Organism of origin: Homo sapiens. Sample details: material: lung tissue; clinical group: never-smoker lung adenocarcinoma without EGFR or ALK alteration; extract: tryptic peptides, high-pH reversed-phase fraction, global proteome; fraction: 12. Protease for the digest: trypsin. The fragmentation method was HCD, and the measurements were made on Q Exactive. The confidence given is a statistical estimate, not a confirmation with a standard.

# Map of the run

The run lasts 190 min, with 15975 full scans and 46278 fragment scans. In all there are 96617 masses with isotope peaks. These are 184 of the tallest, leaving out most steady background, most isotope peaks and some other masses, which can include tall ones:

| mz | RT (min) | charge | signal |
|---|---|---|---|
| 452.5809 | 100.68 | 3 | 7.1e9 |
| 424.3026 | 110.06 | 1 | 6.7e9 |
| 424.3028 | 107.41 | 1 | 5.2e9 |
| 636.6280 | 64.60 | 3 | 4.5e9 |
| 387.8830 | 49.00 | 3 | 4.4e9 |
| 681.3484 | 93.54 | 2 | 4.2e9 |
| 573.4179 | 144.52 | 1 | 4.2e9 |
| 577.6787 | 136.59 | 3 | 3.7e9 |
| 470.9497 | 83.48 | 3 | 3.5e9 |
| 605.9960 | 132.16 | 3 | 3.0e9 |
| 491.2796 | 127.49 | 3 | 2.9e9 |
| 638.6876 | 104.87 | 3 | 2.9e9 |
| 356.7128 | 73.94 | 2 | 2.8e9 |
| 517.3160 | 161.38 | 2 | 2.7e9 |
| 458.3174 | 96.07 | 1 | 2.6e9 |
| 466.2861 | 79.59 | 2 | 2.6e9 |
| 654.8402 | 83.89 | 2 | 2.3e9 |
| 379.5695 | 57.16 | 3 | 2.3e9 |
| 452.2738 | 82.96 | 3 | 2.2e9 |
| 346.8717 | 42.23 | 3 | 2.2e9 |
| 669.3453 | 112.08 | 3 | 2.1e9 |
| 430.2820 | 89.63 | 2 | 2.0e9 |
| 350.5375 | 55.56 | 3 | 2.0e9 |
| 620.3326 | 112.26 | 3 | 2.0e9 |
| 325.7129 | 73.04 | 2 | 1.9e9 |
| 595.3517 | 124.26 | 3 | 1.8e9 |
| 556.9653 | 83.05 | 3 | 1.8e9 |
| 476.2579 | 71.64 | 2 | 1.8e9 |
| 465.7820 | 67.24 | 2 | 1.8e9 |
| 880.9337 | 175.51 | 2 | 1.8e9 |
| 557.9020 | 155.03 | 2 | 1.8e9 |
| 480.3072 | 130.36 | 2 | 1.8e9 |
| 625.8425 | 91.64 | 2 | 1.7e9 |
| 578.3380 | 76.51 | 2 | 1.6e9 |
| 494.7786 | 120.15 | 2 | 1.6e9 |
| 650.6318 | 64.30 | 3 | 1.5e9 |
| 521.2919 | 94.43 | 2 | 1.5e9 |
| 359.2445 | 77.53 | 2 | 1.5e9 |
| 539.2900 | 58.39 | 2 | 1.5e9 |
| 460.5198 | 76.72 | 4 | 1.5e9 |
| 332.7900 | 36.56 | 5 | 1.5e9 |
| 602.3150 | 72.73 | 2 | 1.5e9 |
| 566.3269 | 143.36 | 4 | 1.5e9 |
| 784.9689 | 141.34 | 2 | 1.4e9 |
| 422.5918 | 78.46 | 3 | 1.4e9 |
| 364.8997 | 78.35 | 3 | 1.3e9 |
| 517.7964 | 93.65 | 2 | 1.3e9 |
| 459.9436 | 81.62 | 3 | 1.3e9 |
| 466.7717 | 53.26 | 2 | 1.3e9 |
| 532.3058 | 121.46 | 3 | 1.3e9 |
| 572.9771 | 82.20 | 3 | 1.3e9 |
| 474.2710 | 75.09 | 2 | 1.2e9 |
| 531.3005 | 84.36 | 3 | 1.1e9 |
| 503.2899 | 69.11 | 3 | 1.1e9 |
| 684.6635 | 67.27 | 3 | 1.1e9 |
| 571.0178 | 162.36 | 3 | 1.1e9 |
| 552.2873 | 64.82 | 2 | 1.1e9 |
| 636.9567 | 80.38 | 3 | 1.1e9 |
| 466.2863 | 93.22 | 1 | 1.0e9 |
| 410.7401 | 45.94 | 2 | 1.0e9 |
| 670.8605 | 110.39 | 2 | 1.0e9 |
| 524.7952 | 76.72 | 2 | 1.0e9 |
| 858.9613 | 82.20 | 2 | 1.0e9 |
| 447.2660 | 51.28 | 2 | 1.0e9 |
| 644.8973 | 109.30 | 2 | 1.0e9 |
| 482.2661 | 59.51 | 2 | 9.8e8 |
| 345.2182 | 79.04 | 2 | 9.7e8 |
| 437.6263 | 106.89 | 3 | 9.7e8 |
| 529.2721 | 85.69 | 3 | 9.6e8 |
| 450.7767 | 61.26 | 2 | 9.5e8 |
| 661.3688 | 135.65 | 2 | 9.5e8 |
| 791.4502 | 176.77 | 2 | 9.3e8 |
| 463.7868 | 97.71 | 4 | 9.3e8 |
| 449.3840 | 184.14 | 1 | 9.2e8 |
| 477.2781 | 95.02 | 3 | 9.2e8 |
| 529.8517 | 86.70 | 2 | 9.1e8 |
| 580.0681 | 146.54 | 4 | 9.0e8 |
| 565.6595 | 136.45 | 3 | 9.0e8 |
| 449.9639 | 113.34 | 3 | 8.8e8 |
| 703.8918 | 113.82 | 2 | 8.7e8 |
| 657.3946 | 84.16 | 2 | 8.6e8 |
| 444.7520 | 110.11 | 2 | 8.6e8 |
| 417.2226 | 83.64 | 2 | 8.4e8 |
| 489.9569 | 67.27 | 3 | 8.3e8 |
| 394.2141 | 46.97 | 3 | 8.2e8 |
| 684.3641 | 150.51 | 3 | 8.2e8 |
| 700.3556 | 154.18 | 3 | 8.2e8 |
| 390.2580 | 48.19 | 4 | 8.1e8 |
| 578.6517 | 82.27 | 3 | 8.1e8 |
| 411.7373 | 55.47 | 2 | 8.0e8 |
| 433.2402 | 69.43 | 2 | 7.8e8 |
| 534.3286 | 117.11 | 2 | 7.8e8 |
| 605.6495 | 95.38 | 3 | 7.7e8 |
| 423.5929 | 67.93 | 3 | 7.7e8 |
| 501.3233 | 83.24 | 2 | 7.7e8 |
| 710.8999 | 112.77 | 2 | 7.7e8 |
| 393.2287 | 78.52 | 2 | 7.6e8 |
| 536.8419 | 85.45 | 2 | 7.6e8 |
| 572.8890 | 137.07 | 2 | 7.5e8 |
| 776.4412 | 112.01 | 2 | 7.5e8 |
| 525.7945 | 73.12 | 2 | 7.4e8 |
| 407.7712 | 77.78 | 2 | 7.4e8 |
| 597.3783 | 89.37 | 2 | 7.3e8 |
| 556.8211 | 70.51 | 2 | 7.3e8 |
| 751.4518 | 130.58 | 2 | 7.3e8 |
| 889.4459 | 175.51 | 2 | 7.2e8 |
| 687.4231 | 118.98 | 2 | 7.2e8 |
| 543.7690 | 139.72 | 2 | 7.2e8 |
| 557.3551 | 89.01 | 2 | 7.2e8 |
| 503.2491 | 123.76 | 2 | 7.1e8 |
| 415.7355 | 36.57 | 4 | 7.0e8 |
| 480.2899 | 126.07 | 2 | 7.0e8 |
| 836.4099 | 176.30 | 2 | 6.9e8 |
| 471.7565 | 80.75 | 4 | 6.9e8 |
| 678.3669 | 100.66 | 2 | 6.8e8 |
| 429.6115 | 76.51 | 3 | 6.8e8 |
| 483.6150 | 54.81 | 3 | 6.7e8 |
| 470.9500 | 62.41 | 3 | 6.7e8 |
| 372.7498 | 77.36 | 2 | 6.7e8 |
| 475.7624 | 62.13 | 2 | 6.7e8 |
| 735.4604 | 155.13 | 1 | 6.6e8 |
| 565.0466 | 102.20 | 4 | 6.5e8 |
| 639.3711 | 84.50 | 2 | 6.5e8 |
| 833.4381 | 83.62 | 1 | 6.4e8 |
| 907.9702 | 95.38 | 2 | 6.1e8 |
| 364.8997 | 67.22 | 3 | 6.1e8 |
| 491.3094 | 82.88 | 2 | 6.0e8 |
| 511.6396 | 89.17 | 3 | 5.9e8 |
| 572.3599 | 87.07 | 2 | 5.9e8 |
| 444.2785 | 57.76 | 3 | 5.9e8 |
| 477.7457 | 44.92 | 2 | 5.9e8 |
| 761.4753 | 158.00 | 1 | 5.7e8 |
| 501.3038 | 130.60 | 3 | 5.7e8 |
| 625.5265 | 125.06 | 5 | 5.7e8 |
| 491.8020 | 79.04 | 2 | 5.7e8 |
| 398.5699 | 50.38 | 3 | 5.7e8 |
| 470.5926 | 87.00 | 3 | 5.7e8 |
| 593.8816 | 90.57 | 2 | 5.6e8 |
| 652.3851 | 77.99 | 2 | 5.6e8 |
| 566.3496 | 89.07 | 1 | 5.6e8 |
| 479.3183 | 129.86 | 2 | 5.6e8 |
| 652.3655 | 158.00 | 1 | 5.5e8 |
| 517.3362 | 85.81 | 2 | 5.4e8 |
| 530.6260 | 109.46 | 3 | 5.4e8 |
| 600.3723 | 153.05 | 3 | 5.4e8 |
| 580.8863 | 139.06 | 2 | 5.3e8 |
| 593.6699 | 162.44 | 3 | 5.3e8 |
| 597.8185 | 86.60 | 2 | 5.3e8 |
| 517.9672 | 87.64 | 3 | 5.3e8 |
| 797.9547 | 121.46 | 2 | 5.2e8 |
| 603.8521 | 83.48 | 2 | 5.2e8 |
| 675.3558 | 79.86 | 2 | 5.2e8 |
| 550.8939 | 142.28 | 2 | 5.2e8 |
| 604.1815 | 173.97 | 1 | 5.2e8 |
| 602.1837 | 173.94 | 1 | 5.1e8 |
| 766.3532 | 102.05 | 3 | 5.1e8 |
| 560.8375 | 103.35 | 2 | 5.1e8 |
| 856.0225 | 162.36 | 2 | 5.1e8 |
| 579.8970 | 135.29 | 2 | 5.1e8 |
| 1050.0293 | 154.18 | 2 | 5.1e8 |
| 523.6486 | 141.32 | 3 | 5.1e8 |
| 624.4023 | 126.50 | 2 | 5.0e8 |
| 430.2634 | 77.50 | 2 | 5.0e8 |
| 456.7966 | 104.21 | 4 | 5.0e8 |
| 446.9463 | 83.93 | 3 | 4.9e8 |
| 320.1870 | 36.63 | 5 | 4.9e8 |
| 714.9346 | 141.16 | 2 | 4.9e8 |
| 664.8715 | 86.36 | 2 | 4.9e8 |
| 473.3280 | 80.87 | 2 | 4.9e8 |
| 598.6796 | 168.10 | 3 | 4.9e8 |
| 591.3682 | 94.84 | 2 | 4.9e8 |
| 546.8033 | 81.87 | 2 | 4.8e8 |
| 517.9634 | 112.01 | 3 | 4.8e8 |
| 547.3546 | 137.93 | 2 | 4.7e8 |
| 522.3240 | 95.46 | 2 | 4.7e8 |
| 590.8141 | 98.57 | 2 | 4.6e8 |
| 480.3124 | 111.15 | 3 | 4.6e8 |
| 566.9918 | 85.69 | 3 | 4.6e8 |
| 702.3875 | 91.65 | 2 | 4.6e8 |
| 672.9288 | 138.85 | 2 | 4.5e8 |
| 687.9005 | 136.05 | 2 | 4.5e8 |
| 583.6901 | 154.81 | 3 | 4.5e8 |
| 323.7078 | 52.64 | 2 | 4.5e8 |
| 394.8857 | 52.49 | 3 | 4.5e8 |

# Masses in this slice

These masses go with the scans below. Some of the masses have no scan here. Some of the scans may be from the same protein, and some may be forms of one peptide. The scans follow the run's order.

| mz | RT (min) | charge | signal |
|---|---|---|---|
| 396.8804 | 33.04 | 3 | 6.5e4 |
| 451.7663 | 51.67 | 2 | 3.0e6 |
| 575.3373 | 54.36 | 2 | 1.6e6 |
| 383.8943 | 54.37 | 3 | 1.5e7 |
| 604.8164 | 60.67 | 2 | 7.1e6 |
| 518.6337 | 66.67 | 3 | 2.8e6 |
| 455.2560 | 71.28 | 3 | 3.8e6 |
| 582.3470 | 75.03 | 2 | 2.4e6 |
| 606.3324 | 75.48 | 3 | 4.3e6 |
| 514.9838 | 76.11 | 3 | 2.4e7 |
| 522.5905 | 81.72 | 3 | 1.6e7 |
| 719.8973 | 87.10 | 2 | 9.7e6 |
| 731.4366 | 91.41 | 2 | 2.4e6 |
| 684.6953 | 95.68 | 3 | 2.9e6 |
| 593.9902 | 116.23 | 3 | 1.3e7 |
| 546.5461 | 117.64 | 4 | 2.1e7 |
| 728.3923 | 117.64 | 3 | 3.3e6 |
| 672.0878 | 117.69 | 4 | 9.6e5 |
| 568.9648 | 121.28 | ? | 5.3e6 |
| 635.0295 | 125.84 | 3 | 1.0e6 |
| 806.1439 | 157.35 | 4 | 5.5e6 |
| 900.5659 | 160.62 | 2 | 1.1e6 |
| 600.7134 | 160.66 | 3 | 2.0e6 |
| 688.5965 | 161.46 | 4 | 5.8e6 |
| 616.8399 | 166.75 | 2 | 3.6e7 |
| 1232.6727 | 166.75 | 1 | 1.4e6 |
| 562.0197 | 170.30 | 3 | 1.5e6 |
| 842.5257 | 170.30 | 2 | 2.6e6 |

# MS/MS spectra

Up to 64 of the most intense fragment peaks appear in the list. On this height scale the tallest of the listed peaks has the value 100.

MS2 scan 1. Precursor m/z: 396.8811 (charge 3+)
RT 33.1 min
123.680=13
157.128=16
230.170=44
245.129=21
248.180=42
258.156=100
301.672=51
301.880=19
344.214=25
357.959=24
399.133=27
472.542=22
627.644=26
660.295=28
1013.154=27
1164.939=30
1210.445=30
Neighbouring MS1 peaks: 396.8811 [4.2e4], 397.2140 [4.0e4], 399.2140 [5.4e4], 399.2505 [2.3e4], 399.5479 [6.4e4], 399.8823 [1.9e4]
Ions assigned: no ion series assigned
ID: unknown

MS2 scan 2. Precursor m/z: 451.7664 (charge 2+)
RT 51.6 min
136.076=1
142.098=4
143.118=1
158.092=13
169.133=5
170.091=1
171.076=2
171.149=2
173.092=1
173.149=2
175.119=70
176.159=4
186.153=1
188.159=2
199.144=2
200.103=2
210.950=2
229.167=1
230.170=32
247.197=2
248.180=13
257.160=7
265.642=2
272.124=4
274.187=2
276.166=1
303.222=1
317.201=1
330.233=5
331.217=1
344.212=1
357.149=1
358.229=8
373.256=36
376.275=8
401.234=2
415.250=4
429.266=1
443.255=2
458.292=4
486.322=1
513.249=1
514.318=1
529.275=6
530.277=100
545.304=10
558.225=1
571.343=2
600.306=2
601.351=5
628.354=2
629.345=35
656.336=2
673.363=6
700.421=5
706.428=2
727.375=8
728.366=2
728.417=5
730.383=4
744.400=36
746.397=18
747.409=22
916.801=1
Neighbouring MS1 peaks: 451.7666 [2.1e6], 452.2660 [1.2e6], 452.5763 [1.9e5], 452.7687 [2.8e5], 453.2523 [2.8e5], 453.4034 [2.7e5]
Ions assigned: no ion series assigned
ID: none found

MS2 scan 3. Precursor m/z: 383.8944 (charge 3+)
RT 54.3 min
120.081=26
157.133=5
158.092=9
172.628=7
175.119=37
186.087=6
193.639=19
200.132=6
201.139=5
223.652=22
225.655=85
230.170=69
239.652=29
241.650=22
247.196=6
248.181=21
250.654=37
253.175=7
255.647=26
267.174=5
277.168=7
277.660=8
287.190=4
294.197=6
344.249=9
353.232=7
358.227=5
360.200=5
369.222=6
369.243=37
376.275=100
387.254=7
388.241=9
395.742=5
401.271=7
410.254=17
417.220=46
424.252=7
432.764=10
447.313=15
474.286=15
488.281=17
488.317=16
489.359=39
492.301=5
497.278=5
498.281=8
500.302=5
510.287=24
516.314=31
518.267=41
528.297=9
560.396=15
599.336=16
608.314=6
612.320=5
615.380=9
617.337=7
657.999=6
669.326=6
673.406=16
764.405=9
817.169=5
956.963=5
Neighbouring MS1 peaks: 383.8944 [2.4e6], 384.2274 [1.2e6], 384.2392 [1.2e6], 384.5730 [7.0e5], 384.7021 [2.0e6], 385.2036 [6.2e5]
Ions assigned: y1 +R 175.119; y3 +GQ 360.200; y4 +G 417.220; y5 +T 518.267; y6 +V 617.337; y7 +F 764.405; b1²⁺ +[TMT6plex]-R 193.639; b2²⁺ +F 267.174; b5²⁺ +VTG 395.742; b6²⁺ +G 424.252; b7²⁺ +Q 488.281; y1-NH3 158.092; b2-NH3 516.314; b3-NH3 615.380; b4-H2O²⁺ 358.227; F immonium 120.081; cleaved tag 230.170
ID: [TMT6plex]-RFVTGGQR
ID confidence: 0.99

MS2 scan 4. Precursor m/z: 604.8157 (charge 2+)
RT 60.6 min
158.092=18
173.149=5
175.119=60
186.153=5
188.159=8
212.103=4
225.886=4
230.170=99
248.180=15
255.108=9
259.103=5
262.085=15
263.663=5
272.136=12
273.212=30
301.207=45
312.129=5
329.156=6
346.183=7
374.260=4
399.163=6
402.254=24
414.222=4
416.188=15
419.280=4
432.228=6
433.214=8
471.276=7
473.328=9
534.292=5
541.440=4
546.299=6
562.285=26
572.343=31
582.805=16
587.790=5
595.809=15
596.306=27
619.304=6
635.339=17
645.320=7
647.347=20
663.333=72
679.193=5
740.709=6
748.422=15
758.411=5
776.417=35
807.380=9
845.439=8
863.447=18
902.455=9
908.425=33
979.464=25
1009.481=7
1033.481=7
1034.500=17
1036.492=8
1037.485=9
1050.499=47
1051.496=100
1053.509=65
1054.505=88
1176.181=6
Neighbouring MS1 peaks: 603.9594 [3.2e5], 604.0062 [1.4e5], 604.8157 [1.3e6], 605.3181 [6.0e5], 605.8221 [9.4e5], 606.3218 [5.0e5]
Ions assigned: y1 +R 175.119; y3 +GN 346.183; y4 +S 433.214; y5 +L 546.299; y6 +T 647.347; y7 +C[Carbamidomethyl] 807.380; y8 +T 908.425; b1 +[TMT6plex]-A 301.207; b2 +T 402.254; b3 +C[Carbamidomethyl] 562.285; b4 +T 663.333; b5 +L 776.417; b6 +S 863.447; y1-NH3 158.092; y2-NH3 272.136; y3-NH3 329.156; y4-NH3 416.188; b4-H2O 645.320; b5-H2O 758.411; b6-H2O 845.439; b7-H2O 902.455; a1 273.212; a2 374.260; a3 534.292; a4 635.339; a5 748.422; p-H2O²⁺ 595.809; p-NH3²⁺ 596.306; int(SGN) 259.103; int(TC[Carbamidomethyl]) 262.085; cleaved tag 230.170
ID: [TMT6plex]-ATC[Carbamidomethyl]TLSGNR
ID confidence: 0.99

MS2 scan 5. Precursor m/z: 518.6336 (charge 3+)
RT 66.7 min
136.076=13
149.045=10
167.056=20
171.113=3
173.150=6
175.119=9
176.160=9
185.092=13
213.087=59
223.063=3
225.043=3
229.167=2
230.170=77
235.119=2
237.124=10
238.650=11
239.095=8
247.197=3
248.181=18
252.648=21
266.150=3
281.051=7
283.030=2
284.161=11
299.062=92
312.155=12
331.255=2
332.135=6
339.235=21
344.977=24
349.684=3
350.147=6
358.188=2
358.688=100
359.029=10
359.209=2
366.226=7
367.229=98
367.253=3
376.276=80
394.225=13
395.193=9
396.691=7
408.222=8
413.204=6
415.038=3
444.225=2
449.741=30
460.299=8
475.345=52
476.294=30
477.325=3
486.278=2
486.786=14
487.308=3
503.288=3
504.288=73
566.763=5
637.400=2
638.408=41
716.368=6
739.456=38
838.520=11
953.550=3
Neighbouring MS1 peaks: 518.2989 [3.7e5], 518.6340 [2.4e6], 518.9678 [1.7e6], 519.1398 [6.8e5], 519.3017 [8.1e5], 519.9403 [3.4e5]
Ions assigned: y1 +K[TMT6plex] 376.276; y2 +V 475.345; y3 +Y 638.408; y4 +T 739.456; y5 +V 838.520; y6 +D 953.550; b1 +[TMT6plex]-H 367.229; b2 +H 504.288; b2²⁺ 252.648; b4 +PD 716.368; b4²⁺ 358.688; b5²⁺ +V 408.222; b2-H2O 486.278; b4-H2O²⁺ 349.684; b6-H2O²⁺ 449.741; a1 339.235; a2 476.294; int(PD-CO) 185.092; int(PD) 213.087; int(HP) 235.119; int(PDV) 312.155; int(HPD) 350.147; int(PDVT) 413.204; Y immonium 136.076; cleaved tag 230.170
ID: [TMT6plex]-HHPDVTYVK[TMT6plex]
ID confidence: 0.99

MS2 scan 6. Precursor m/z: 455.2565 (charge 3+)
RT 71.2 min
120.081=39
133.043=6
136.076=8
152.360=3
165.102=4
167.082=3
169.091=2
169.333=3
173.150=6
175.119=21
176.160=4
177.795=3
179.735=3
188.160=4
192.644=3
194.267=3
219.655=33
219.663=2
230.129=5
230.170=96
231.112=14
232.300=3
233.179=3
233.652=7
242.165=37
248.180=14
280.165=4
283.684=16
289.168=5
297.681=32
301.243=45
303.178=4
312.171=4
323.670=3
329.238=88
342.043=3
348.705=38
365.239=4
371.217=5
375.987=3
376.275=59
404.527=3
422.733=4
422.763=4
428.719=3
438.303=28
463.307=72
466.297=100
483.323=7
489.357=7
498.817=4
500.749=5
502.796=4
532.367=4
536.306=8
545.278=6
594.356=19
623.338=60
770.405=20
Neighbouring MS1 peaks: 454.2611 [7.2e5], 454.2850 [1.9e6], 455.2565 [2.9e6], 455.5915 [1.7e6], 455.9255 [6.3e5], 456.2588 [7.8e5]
Ions assigned: y1 +K[TMT6plex] 376.275; y2 +S 463.307; y3 +C[Carbamidomethyl] 623.338; y3²⁺ 312.171; y4 +F 770.405; b1 +[TMT6plex]-V 329.238; b2 +H 466.297; b2²⁺ 233.652; b3 +Q 594.356; b3²⁺ 297.681; b4²⁺ +F 371.217; b3-NH3²⁺ 289.168; a1 301.243; a2 438.303; F immonium 120.081; C(cam) immonium 133.043; cleaved tag 230.170
ID: [TMT6plex]-VHQFC[Carbamidomethyl]SK[TMT6plex]
ID confidence: 0.99

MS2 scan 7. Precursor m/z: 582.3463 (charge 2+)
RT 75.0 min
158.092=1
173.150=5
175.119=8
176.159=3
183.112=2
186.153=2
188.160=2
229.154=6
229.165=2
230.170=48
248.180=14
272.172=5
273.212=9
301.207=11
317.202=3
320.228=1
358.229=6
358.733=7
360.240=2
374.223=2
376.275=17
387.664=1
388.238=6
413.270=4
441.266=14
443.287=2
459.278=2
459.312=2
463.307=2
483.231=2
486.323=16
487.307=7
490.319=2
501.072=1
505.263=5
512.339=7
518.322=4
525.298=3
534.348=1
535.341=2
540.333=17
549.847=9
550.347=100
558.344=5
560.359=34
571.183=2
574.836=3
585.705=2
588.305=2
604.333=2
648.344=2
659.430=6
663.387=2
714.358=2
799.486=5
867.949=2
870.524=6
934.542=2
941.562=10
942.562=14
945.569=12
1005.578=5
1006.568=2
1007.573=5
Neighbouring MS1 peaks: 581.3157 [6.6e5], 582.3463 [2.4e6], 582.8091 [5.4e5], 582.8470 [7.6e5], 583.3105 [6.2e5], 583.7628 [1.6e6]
Ions assigned: y1 +K[TMT6plex] 376.275; y2 +S 463.307; y3 +P 560.359; y4 +V 659.430; b1 +[TMT6plex]-A 301.207; b2 +G 358.229; b3 +M[Oxidation] 505.263; b4 +V 604.333; y6-CH4SO 799.486; b3-CH4SO 441.266; b4-CH4SO 540.333; a1 273.212; p-CH4SO²⁺ 550.347; cleaved tag 230.170
ID: [TMT6plex]-AGM[Oxidation]VPSK[TMT6plex]
ID confidence: 0.99

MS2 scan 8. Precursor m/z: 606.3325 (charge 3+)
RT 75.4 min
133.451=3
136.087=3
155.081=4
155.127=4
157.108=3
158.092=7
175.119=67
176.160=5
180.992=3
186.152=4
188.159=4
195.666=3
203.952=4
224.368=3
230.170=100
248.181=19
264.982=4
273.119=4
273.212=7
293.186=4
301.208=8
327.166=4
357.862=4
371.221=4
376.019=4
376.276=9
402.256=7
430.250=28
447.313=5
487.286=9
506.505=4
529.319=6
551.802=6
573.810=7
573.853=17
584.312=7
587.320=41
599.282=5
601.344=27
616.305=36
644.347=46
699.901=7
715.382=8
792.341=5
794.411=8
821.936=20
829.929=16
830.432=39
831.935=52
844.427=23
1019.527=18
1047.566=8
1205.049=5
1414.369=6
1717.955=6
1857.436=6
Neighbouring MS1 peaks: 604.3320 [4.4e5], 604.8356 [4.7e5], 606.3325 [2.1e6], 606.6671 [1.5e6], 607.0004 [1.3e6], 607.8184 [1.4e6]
Ions assigned: y1 +R 175.119; y6 616.305; y7²⁺ +K[TMT6plex] 487.286; y8²⁺ +E 551.802; y9²⁺ +A 587.320; b1 +[TMT6plex]-A 301.208; b2 +E 430.250; b3 +V 529.319; b4 +D 644.347; b5 +A 715.382; b6 +E 844.427; b7²⁺ +K[TMT6plex] 601.344; b12²⁺ 821.936; y1-H2O 157.108; y1-NH3 158.092; y2-NH3 273.119; y6-NH3 599.282; a1 273.212; a2 402.256; int(PG) 155.081; int(PGAT) 327.166; cleaved tag 230.170
ID: [TMT6plex]-AEVDAEK[TMT6plex]PGATDR
ID confidence: 0.99

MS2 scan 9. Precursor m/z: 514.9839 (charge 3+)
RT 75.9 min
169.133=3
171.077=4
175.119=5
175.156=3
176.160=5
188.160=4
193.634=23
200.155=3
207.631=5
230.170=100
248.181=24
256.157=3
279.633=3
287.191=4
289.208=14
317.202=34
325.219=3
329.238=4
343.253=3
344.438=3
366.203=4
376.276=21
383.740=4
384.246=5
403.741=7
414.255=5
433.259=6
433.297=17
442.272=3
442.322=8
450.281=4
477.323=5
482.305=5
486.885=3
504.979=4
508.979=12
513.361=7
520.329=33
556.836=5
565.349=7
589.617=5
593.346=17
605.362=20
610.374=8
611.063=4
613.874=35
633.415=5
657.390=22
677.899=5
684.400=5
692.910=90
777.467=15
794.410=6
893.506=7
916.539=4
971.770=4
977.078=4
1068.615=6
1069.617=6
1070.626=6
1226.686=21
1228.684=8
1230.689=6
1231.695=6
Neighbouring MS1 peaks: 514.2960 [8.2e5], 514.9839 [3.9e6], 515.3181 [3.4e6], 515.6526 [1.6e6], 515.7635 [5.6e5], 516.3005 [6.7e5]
Ions assigned: y1 +K[TMT6plex] 376.276; y2 +G 433.297; y3 +S 520.329; y4 +L 633.415; y6 +GS 777.467; y9²⁺ +PVR 565.349; y10²⁺ +P 613.874; b1 +[TMT6plex]-S 317.202; b2 +P 414.255; b4 +PV 610.374; b5²⁺ +R 383.740; y7-NH3 916.539; y9-NH3²⁺ 556.836; y10-NH3²⁺ 605.362; b6-NH3²⁺ 403.741; b7-NH3 893.506; a1 289.208; p-H2O³⁺ 508.979; int(PPVR) 450.281; cleaved tag 230.170
ID: [TMT6plex]-SPPVRGSLSGK[TMT6plex]
ID confidence: 0.99

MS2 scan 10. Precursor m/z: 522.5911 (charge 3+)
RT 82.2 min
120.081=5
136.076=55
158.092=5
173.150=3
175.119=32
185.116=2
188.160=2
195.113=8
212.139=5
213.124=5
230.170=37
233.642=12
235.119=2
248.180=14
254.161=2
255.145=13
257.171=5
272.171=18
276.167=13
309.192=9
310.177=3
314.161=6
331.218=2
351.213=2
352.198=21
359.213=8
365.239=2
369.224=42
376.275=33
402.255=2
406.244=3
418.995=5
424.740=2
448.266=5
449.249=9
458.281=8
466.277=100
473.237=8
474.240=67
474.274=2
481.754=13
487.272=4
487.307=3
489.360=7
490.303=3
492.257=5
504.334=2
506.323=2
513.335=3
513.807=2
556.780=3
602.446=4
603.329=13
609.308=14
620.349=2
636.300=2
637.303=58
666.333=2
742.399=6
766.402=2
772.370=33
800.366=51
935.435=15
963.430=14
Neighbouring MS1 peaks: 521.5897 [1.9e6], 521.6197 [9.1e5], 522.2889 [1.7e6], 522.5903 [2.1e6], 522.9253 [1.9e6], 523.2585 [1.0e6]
Ions assigned: y1 +R 175.119; y2 +P 272.171; y3 +P 369.224; y3²⁺ 185.116; y4 +P 466.277; y4²⁺ 233.642; y6 +YH 766.402; b1 +[TMT6plex]-E 359.213; b2 +D 474.240; b3 +Y 637.303; b4 +Y 800.366; b5 +Y 963.430; y1-NH3 158.092; y2-H2O 254.161; y2-NH3 255.145; y3-H2O 351.213; y3-NH3 352.198; y4-H2O 448.266; y4-NH3 449.249; a1 331.218; a3 609.308; a4 772.370; a5 935.435; int(PP) 195.113; int(HP) 235.119; Y immonium 136.076; cleaved tag 230.170
ID: [TMT6plex]-EDYYYHPPPR
ID confidence: 0.99

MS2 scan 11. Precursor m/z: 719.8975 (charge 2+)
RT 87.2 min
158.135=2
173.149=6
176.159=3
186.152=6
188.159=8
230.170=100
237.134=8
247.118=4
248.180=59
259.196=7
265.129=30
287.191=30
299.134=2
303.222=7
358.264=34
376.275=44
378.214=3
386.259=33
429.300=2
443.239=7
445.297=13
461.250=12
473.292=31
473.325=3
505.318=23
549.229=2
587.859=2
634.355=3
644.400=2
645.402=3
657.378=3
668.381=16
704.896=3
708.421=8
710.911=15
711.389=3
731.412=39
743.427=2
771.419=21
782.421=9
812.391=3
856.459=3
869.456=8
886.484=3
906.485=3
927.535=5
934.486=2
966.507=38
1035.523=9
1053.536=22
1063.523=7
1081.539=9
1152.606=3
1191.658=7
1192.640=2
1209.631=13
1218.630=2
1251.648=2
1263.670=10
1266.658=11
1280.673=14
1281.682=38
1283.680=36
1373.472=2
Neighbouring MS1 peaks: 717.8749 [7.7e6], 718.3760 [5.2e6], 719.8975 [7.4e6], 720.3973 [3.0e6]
Ions assigned: y1 +K[TMT6plex] 376.275; y2 +E 505.318; y3 +Y 668.381; y4 +N 782.421; y5 +S 869.456; y6 +P 966.507; y7 +S 1053.536; y8 +V 1152.606; b1 +[TMT6plex]-G 287.191; b2 +V 386.259; b3 +S 473.292; b5 +PS 657.378; b6 +N 771.419; b7 +Y 934.486; b8 +E 1063.523; y7-H2O 1035.523; a1 259.196; a2 358.264; a3 445.297; a6 743.427; a7 906.485; p-NH3²⁺ 711.389; int(PSN) 299.134; cleaved tag 230.170
ID: [TMT6plex]-GVSPSNYEK[TMT6plex]
ID confidence: 0.99

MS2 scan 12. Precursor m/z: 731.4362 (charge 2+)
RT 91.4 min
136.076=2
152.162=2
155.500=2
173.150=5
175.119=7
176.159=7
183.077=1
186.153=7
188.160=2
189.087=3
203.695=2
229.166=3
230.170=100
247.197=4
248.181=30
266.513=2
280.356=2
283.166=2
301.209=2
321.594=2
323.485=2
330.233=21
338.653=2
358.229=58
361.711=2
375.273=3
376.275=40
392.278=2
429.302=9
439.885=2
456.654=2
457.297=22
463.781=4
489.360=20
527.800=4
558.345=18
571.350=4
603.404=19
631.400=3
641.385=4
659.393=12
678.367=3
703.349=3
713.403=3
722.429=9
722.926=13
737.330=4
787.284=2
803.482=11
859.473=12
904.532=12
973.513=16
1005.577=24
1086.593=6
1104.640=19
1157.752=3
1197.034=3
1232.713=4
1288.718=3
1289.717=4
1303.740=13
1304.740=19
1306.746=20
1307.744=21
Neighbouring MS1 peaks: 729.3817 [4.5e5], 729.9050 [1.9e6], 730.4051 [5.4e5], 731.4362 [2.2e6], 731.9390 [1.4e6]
Ions assigned: y1 +K[TMT6plex] 376.275; y2 +L 489.360; y3 +N 603.404; y5 +AE 803.482; y6 +T 904.532; y7 +T 1005.577; y8 +V 1104.640; b1 +[TMT6plex]-Q 358.229; b2 +V 457.297; b3 +T 558.345; b4 +T 659.393; b6 +AE 859.473; b7 +N 973.513; b8 +L 1086.593; b4-H2O 641.385; b5-NH3 713.403; a1 330.233; a2 429.302; a4 631.400; p-H2O²⁺ 722.429; p-NH3²⁺ 722.926; cleaved tag 230.170
ID: [TMT6plex]-QVTTAENLK[TMT6plex]
ID confidence: 0.99

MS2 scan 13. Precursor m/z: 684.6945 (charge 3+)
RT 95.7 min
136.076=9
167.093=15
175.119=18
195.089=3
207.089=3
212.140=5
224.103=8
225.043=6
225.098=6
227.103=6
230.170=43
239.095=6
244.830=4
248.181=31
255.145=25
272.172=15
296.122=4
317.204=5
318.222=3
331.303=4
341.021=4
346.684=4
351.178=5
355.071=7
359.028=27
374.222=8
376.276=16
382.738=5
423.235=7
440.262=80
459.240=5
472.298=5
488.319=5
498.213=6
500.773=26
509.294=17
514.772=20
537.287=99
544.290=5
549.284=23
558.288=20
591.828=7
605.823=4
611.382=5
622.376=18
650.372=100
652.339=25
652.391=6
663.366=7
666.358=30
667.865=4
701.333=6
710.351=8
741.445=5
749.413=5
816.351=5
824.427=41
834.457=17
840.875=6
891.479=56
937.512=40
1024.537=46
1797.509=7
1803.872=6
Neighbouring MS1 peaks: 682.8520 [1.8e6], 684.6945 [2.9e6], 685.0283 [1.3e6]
Ions assigned: y1 +R 175.119; y2 +P 272.172; y4 +PA 440.262; y6 +PE 666.358; y8 +GT 824.427; y9 +L 937.512; y10 +S 1024.537; b1 +[TMT6plex]-S 317.204; b2 +G 374.222; b3 +Y 537.287; b4 +I 650.372; b6 +PS 834.457; b7 +G 891.479; b8²⁺ +H 514.772; b9²⁺ +S 558.288; y2-NH3 255.145; y4-NH3 423.235; b9-H2O²⁺ 549.284; b10-H2O²⁺ 605.823; a3 509.294; a4 622.376; int(GH-CO) 167.093; int(GH) 195.089; int(HS-H2O) 207.089; int(HS) 225.098; int(PE) 227.103; Y immonium 136.076; cleaved tag 230.170
ID: [TMT6plex]-SGYIPSGHSLGTPEPAPR
ID confidence: 0.99

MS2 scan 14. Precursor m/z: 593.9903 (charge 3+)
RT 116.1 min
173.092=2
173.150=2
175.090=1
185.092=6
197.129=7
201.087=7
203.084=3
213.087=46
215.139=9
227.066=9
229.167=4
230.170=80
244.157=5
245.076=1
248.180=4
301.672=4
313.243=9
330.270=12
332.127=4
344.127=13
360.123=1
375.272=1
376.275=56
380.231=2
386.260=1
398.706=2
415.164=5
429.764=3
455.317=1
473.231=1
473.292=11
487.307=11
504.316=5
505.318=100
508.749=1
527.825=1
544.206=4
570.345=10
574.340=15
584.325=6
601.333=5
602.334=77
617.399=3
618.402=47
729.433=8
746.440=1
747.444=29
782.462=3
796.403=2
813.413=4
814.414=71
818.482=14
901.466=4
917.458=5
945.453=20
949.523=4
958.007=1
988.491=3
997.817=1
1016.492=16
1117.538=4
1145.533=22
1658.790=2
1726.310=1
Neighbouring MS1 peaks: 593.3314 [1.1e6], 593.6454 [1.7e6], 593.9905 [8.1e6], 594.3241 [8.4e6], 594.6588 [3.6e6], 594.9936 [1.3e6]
Ions assigned: no ion series assigned
ID: no peptide assigned

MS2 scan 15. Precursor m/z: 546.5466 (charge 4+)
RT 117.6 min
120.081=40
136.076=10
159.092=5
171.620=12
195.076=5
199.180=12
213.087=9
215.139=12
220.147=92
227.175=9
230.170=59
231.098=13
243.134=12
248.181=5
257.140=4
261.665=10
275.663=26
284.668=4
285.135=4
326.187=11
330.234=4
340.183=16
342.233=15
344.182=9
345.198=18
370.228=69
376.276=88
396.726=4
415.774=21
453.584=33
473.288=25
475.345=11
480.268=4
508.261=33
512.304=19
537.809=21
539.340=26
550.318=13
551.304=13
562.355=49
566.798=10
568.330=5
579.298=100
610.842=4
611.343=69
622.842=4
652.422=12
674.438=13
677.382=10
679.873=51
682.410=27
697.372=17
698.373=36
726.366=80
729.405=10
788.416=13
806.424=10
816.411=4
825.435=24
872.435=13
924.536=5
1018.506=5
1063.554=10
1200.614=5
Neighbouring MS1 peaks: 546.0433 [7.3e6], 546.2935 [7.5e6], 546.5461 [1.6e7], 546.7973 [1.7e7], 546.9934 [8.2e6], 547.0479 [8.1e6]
Ions assigned: y1 +K[TMT6plex] 376.276; y2 +V 475.345; y5 +GAA 674.438; y6²⁺ +R 415.774; y7²⁺ +D 473.288; y8²⁺ +E 537.809; y9²⁺ +F 611.343; y10²⁺ +H 679.873; y10³⁺ 453.584; y11²⁺ +V 729.405; b1 +[TMT6plex]-D 345.198; b2 +Y 508.261; b3 +A 579.298; b4 +F 726.366; b5 +V 825.435; a2 480.268; a3 551.304; a4 698.373; int(HF-CO) 257.140; int(HF) 285.135; F immonium 120.081; Y immonium 136.076; cleaved tag 230.170
ID: [TMT6plex]-DYAFVHFEDRGAAVK[TMT6plex]
ID confidence: 0.99

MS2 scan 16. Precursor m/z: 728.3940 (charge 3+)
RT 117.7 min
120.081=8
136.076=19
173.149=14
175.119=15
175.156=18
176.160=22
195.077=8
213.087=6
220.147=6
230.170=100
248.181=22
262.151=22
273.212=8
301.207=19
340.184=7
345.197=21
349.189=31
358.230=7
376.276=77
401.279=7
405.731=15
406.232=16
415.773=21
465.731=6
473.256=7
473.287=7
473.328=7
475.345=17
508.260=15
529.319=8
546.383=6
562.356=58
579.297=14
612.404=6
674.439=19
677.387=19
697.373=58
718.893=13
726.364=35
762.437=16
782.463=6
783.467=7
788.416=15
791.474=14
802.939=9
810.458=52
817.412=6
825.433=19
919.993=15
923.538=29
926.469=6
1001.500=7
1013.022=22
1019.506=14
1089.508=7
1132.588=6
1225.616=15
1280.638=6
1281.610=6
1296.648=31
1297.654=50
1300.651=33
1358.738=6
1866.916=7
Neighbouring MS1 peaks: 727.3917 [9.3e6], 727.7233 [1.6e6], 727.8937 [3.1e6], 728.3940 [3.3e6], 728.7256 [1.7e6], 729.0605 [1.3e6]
Same neutral mass as scan 15, at another charge and at about the same time. Recurring here: scan 15's b3, b4, b5, y1, y2, y5, y6²⁺ and y7²⁺.
Ions assigned: y1 +K[TMT6plex] 376.276; y2 +V 475.345; y3 +A 546.383; y5 +GA 674.439; y6²⁺ +R 415.773; y7²⁺ +D 473.287; y10 +HFE 1358.738; y12²⁺ +FV 802.939; y14²⁺ +YA 919.993; b1 +[TMT6plex]-D 345.197; b2 +Y 508.260; b3 +A 579.297; b4 +F 726.364; b5 +V 825.433; F immonium 120.081; Y immonium 136.076; cleaved tag 230.170
ID: [TMT6plex]-DYAFVHFEDRGAAVK[TMT6plex]
ID confidence: 0.99

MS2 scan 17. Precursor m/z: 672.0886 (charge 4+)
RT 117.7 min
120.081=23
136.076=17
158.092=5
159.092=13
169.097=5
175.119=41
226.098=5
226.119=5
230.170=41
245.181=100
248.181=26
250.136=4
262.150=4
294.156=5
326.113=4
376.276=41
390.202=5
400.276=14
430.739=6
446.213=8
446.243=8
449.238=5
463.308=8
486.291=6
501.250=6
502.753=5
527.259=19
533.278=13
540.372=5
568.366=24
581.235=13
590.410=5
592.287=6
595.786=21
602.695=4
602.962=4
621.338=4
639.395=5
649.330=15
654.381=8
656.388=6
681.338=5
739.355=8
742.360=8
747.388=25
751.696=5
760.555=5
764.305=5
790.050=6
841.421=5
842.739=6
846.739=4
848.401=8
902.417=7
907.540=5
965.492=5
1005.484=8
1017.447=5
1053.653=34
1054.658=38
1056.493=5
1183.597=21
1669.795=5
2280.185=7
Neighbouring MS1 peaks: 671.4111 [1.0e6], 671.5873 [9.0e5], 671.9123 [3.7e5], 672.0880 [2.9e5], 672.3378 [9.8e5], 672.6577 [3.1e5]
Ions assigned: y1 +R 175.119; y5 592.287; y6 +F 739.355; y7 +Y 902.417; y10 +PAL 1183.597; y13²⁺ +PGR 747.388; b2 +[TMT6plex]-SE 446.243; b3 +S 533.278; b5 +WE 848.401; b6²⁺ +R 502.753; b8²⁺ +GE 595.786; y1-NH3 158.092; b11-NH3²⁺ 742.360; F immonium 120.081; Y immonium 136.076; W immonium 159.092; cleaved tag 230.170
ID: [TMT6plex]-SESWERGEPGRPALYFC[Carbamidomethyl]GSIR as its M+2 isotope
ID confidence: 0.99

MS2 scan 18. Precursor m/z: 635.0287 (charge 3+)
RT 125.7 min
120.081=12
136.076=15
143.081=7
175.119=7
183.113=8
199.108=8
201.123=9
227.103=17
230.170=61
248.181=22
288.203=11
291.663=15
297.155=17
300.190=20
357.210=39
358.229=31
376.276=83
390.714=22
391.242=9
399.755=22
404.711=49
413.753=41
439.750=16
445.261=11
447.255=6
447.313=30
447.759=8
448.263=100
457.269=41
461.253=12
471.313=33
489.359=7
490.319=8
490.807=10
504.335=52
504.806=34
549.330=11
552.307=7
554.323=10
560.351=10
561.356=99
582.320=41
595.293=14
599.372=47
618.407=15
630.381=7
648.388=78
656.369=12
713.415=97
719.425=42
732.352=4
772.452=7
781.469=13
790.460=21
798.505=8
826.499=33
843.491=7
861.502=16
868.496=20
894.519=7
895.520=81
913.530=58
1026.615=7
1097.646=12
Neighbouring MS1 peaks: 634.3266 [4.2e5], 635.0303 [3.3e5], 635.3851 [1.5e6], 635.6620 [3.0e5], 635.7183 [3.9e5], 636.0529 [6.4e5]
Ions assigned: y1 +K[TMT6plex] 376.276; y3 +LE 618.407; y4 +Y 781.469; y5 +S 868.496; b1 +[TMT6plex]-Q 358.229; b2 +S 445.261; b3 +H 582.320; b3²⁺ 291.663; b5²⁺ +PE 404.711; b6²⁺ +I 461.253; b8-H2O²⁺ 552.307; a3 554.323; Y immonium 136.076; cleaved tag 230.170
ID: [TMT6plex]-QSHPEIISYLEK[TMT6plex] as its M+1 isotope
ID confidence: 0.99

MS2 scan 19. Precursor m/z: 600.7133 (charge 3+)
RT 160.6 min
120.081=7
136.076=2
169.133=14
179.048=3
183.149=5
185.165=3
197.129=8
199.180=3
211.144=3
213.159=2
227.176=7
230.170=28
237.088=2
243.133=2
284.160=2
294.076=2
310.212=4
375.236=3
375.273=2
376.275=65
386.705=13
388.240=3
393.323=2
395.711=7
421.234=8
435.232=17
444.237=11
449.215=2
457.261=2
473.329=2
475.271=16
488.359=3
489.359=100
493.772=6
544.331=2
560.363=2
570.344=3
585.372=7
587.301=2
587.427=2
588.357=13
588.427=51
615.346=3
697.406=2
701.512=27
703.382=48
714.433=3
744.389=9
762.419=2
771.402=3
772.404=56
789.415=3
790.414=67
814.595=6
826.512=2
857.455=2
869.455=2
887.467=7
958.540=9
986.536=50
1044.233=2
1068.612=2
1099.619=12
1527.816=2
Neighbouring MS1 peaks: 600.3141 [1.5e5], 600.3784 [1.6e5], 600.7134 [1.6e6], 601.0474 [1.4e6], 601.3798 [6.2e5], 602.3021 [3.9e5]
Ions assigned: y1 +K[TMT6plex] 376.275; y2 +I 489.359; y3 +V 588.427; y4 +L 701.512; y5 +L 814.595; b2 +[TMT6plex]-SA 388.240; b3 +S 475.271; b4 +L 588.357; b5 +D 703.382; b6 +S 790.414; b7 +P 887.467; b8 +V 986.536; b9 +L 1099.619; b3-H2O 457.261; b4-H2O 570.344; b6-H2O 772.404; b7-H2O 869.455; a4 560.363; a6 762.419; a8 958.540; int(PV-CO) 169.133; int(VL-CO) 185.165; int(PV) 197.129; int(LL-CO) 199.180; int(VL) 213.159; int(LL) 227.176; int(SPV) 284.160; int(PVL) 310.212; cleaved tag 230.170
ID: [TMT6plex]-SASLDSPVLLVIK[TMT6plex]
ID confidence: 0.99

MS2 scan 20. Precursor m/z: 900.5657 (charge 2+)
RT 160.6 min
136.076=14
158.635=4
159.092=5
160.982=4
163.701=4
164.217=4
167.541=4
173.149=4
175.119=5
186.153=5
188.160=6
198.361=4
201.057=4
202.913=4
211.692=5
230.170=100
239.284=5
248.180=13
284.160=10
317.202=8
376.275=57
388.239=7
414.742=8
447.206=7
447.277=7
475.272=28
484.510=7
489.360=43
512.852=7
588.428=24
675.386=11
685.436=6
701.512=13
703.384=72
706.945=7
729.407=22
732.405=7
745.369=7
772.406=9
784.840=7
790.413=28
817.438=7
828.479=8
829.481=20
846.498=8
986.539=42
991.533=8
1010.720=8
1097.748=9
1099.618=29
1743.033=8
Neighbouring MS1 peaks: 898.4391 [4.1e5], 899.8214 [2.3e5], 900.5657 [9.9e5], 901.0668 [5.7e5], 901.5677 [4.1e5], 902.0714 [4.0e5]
Same neutral mass as scan 19, in a different charge state and at about the same time. Shared peaks include that scan's b5, b6, b8, b9, y1, y2, y3 and y4.
Ions assigned: y1 +K[TMT6plex] 376.275; y2 +I 489.360; y3 +V 588.428; y4 +L 701.512; y7 +PVL 1010.720; y8 +S 1097.748; y11²⁺ +SLD 706.945; b1 +[TMT6plex]-S 317.202; b2 +A 388.239; b3 +S 475.272; b5 +LD 703.384; b6 +S 790.413; b8 +PV 986.539; b9 +L 1099.618; b6-H2O 772.406; a3 447.277; a5 675.386; int(SPV) 284.160; cleaved tag 230.170
ID: [TMT6plex]-SASLDSPVLLVIK[TMT6plex]
ID confidence: 0.99

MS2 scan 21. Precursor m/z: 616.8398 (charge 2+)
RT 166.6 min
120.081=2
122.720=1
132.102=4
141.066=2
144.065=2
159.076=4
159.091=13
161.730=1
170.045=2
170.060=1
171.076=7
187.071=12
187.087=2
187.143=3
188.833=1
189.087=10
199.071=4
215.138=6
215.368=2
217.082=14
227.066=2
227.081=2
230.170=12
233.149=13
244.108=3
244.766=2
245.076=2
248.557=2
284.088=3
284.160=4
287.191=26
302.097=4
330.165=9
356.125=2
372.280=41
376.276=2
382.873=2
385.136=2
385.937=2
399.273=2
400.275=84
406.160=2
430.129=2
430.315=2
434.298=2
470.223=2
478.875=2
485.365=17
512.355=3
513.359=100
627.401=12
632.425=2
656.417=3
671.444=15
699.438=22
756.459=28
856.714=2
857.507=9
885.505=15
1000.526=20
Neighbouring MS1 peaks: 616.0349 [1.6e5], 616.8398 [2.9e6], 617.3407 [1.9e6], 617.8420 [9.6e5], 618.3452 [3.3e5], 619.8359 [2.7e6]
Ions assigned: y1 +L 132.102; y2 +T 233.149; b1 +[TMT6plex]-G 287.191; b2 +I 400.275; b3 +I 513.359; b4 +W 699.438; b5 +G 756.459; b6 +E 885.505; b7 +D 1000.526; y2-H2O 215.138; y3-H2O 330.165; a2 372.280; a3 485.365; a4 671.444; a6 857.507; int(GE-CO) 159.076; int(GE) 187.071; int(DT-CO) 189.087; int(DT-H2O) 199.071; int(DT) 217.082; int(ED-H2O) 227.066; int(WG) 244.108; int(ED) 245.076; int(GED-H2O) 284.088; int(GED) 302.097; W immonium 159.091; cleaved tag 230.170
ID: [TMT6plex]-GIIWGEDTL
ID confidence: 0.99

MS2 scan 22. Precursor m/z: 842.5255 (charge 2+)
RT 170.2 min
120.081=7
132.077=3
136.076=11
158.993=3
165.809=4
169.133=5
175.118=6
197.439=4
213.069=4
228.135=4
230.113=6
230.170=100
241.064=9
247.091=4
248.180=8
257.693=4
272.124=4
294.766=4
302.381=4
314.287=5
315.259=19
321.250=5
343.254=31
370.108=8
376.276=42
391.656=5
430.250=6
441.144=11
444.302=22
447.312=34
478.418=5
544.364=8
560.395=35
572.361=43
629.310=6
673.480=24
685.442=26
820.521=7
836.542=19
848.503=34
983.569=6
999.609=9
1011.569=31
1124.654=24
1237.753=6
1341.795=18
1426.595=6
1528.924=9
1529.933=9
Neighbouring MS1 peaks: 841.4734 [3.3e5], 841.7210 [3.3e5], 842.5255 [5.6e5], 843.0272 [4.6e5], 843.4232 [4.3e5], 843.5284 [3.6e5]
Ions assigned: y1 +K[TMT6plex] 376.276; y2 +A 447.312; y3 +L 560.395; y4 +L 673.480; y5 +Y 836.542; y6 +Y 999.609; y9 +TQL 1341.795; b1 +[TMT6plex]-L 343.254; b2 +T 444.302; b3 +Q 572.361; b4 +L 685.442; b5 +Y 848.503; b6 +Y 1011.569; b7 +L 1124.654; a1 315.259; a3 544.364; a6 983.569; int(TQ) 230.113; Y immonium 136.076; cleaved tag 230.170
ID: [TMT6plex]-LTQLYYLLAK[TMT6plex]
ID confidence: 0.99

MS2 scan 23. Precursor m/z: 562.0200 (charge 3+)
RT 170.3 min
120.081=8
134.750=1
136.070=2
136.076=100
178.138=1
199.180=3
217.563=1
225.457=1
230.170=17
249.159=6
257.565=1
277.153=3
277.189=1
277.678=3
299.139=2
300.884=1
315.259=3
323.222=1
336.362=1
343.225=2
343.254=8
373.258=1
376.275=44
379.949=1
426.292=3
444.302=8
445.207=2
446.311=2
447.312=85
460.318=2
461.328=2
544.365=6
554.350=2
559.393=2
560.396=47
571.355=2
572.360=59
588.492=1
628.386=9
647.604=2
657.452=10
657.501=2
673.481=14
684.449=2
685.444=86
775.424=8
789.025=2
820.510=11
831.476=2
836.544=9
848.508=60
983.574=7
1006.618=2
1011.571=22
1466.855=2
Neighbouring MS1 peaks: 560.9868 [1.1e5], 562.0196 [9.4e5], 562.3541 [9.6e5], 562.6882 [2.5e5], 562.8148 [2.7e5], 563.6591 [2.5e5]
The same neutral mass as scan 22, at another charge and at about the same time. Shared peaks include that scan's b4, b5, b6, y1, y2, y3, y4 and y5.
Ions assigned: y1 +K[TMT6plex] 376.275; y2 +A 447.312; y3 +L 560.396; y4 +L 673.481; y5 +Y 836.544; b1 +[TMT6plex]-L 343.254; b2 +T 444.302; b3 +Q 572.360; b4 +L 685.444; b5 +Y 848.508; b6 +Y 1011.571; b2-H2O 426.292; b3-H2O 554.350; b5-NH3 831.476; a1 315.259; a3 544.365; a4 657.452; a5 820.510; a6 983.574; int(LY-CO) 249.159; int(LY) 277.153; Y immonium 136.076; cleaved tag 230.170
ID: [TMT6plex]-LTQLYYLLAK[TMT6plex]
ID confidence: 0.99

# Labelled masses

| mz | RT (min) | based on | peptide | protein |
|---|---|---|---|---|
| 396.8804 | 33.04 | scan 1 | not assigned | - |
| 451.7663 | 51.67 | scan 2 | not assigned | - |
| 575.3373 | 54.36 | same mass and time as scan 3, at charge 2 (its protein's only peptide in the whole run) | [TMT6plex]-RFVTGGQR | WDR26 (rests on one peptide) |
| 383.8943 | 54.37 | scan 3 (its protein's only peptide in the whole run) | [TMT6plex]-RFVTGGQR | WDR26 (rests on one peptide) |
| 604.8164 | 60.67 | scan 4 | [TMT6plex]-ATC[Carbamidomethyl]TLSGNR | MAVS |
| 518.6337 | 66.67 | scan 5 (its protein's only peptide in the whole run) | [TMT6plex]-HHPDVTYVK[TMT6plex] | SLC4A2 (rests on one peptide) |
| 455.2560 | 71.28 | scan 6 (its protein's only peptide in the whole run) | [TMT6plex]-VHQFC[Carbamidomethyl]SK[TMT6plex] | ZMYM2 (rests on one peptide) |
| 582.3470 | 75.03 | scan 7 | [TMT6plex]-AGM[Oxidation]VPSK[TMT6plex] | MAVS |
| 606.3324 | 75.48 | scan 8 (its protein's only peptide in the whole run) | [TMT6plex]-AEVDAEK[TMT6plex]PGATDR | ARHGEF1 (rests on one peptide) |
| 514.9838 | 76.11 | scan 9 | [TMT6plex]-SPPVRGSLSGK[TMT6plex] | VCAN |
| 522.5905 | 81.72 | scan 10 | [TMT6plex]-EDYYYHPPPR | HNRNPR |
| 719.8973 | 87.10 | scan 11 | [TMT6plex]-GVSPSNYEK[TMT6plex] | ADPRH |
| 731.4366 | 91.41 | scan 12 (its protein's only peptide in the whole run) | [TMT6plex]-QVTTAENLK[TMT6plex] | ORC5 (rests on one peptide) |
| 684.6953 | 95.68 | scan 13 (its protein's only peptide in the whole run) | [TMT6plex]-SGYIPSGHSLGTPEPAPR | TNS1 (rests on one peptide) |
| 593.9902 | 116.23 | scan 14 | not assigned | - |
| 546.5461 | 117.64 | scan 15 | [TMT6plex]-DYAFVHFEDRGAAVK[TMT6plex] | HNRNPR |
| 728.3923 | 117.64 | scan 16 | [TMT6plex]-DYAFVHFEDRGAAVK[TMT6plex] | HNRNPR |
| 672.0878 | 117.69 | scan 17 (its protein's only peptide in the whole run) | [TMT6plex]-SESWERGEPGRPALYFC[Carbamidomethyl]GSIR as its M+2 isotope | DNPH1 (rests on one peptide) |
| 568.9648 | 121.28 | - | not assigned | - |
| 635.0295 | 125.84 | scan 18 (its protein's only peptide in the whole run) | [TMT6plex]-QSHPEIISYLEK[TMT6plex] as its M+1 isotope | LETMD1 (rests on one peptide) |
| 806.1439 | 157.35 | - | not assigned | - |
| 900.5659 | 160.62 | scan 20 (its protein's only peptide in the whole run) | [TMT6plex]-SASLDSPVLLVIK[TMT6plex] | NCOA7 (rests on one peptide) |
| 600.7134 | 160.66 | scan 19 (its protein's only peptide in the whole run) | [TMT6plex]-SASLDSPVLLVIK[TMT6plex] | NCOA7 (rests on one peptide) |
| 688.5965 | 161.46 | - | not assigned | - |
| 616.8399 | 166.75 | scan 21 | [TMT6plex]-GIIWGEDTL | CYCS |
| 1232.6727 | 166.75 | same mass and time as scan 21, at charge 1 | [TMT6plex]-GIIWGEDTL | CYCS |
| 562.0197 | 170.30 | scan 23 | [TMT6plex]-LTQLYYLLAK[TMT6plex] | ADPRH |
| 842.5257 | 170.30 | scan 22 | [TMT6plex]-LTQLYYLLAK[TMT6plex] | ADPRH |

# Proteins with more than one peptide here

- Scans 4 and 7: 2 peptides of Mitochondrial antiviral-signaling protein (MAVS, Q7Z434). These scans cover residues 44-52 and 356-362 of its 540 residues.
- Scans 10, 15 and 16: 2 peptides of Heterogeneous nuclear ribonucleoprotein R (HNRNPR, O43390). These scans cover residues 375-389 and 432-441 of its 633 residues.
- Scans 11, 22 and 23: 2 peptides of ADP-ribosylhydrolase ARH1 (ADPRH, P54922). These scans cover residues 76-85 and 322-330 of its 357 residues.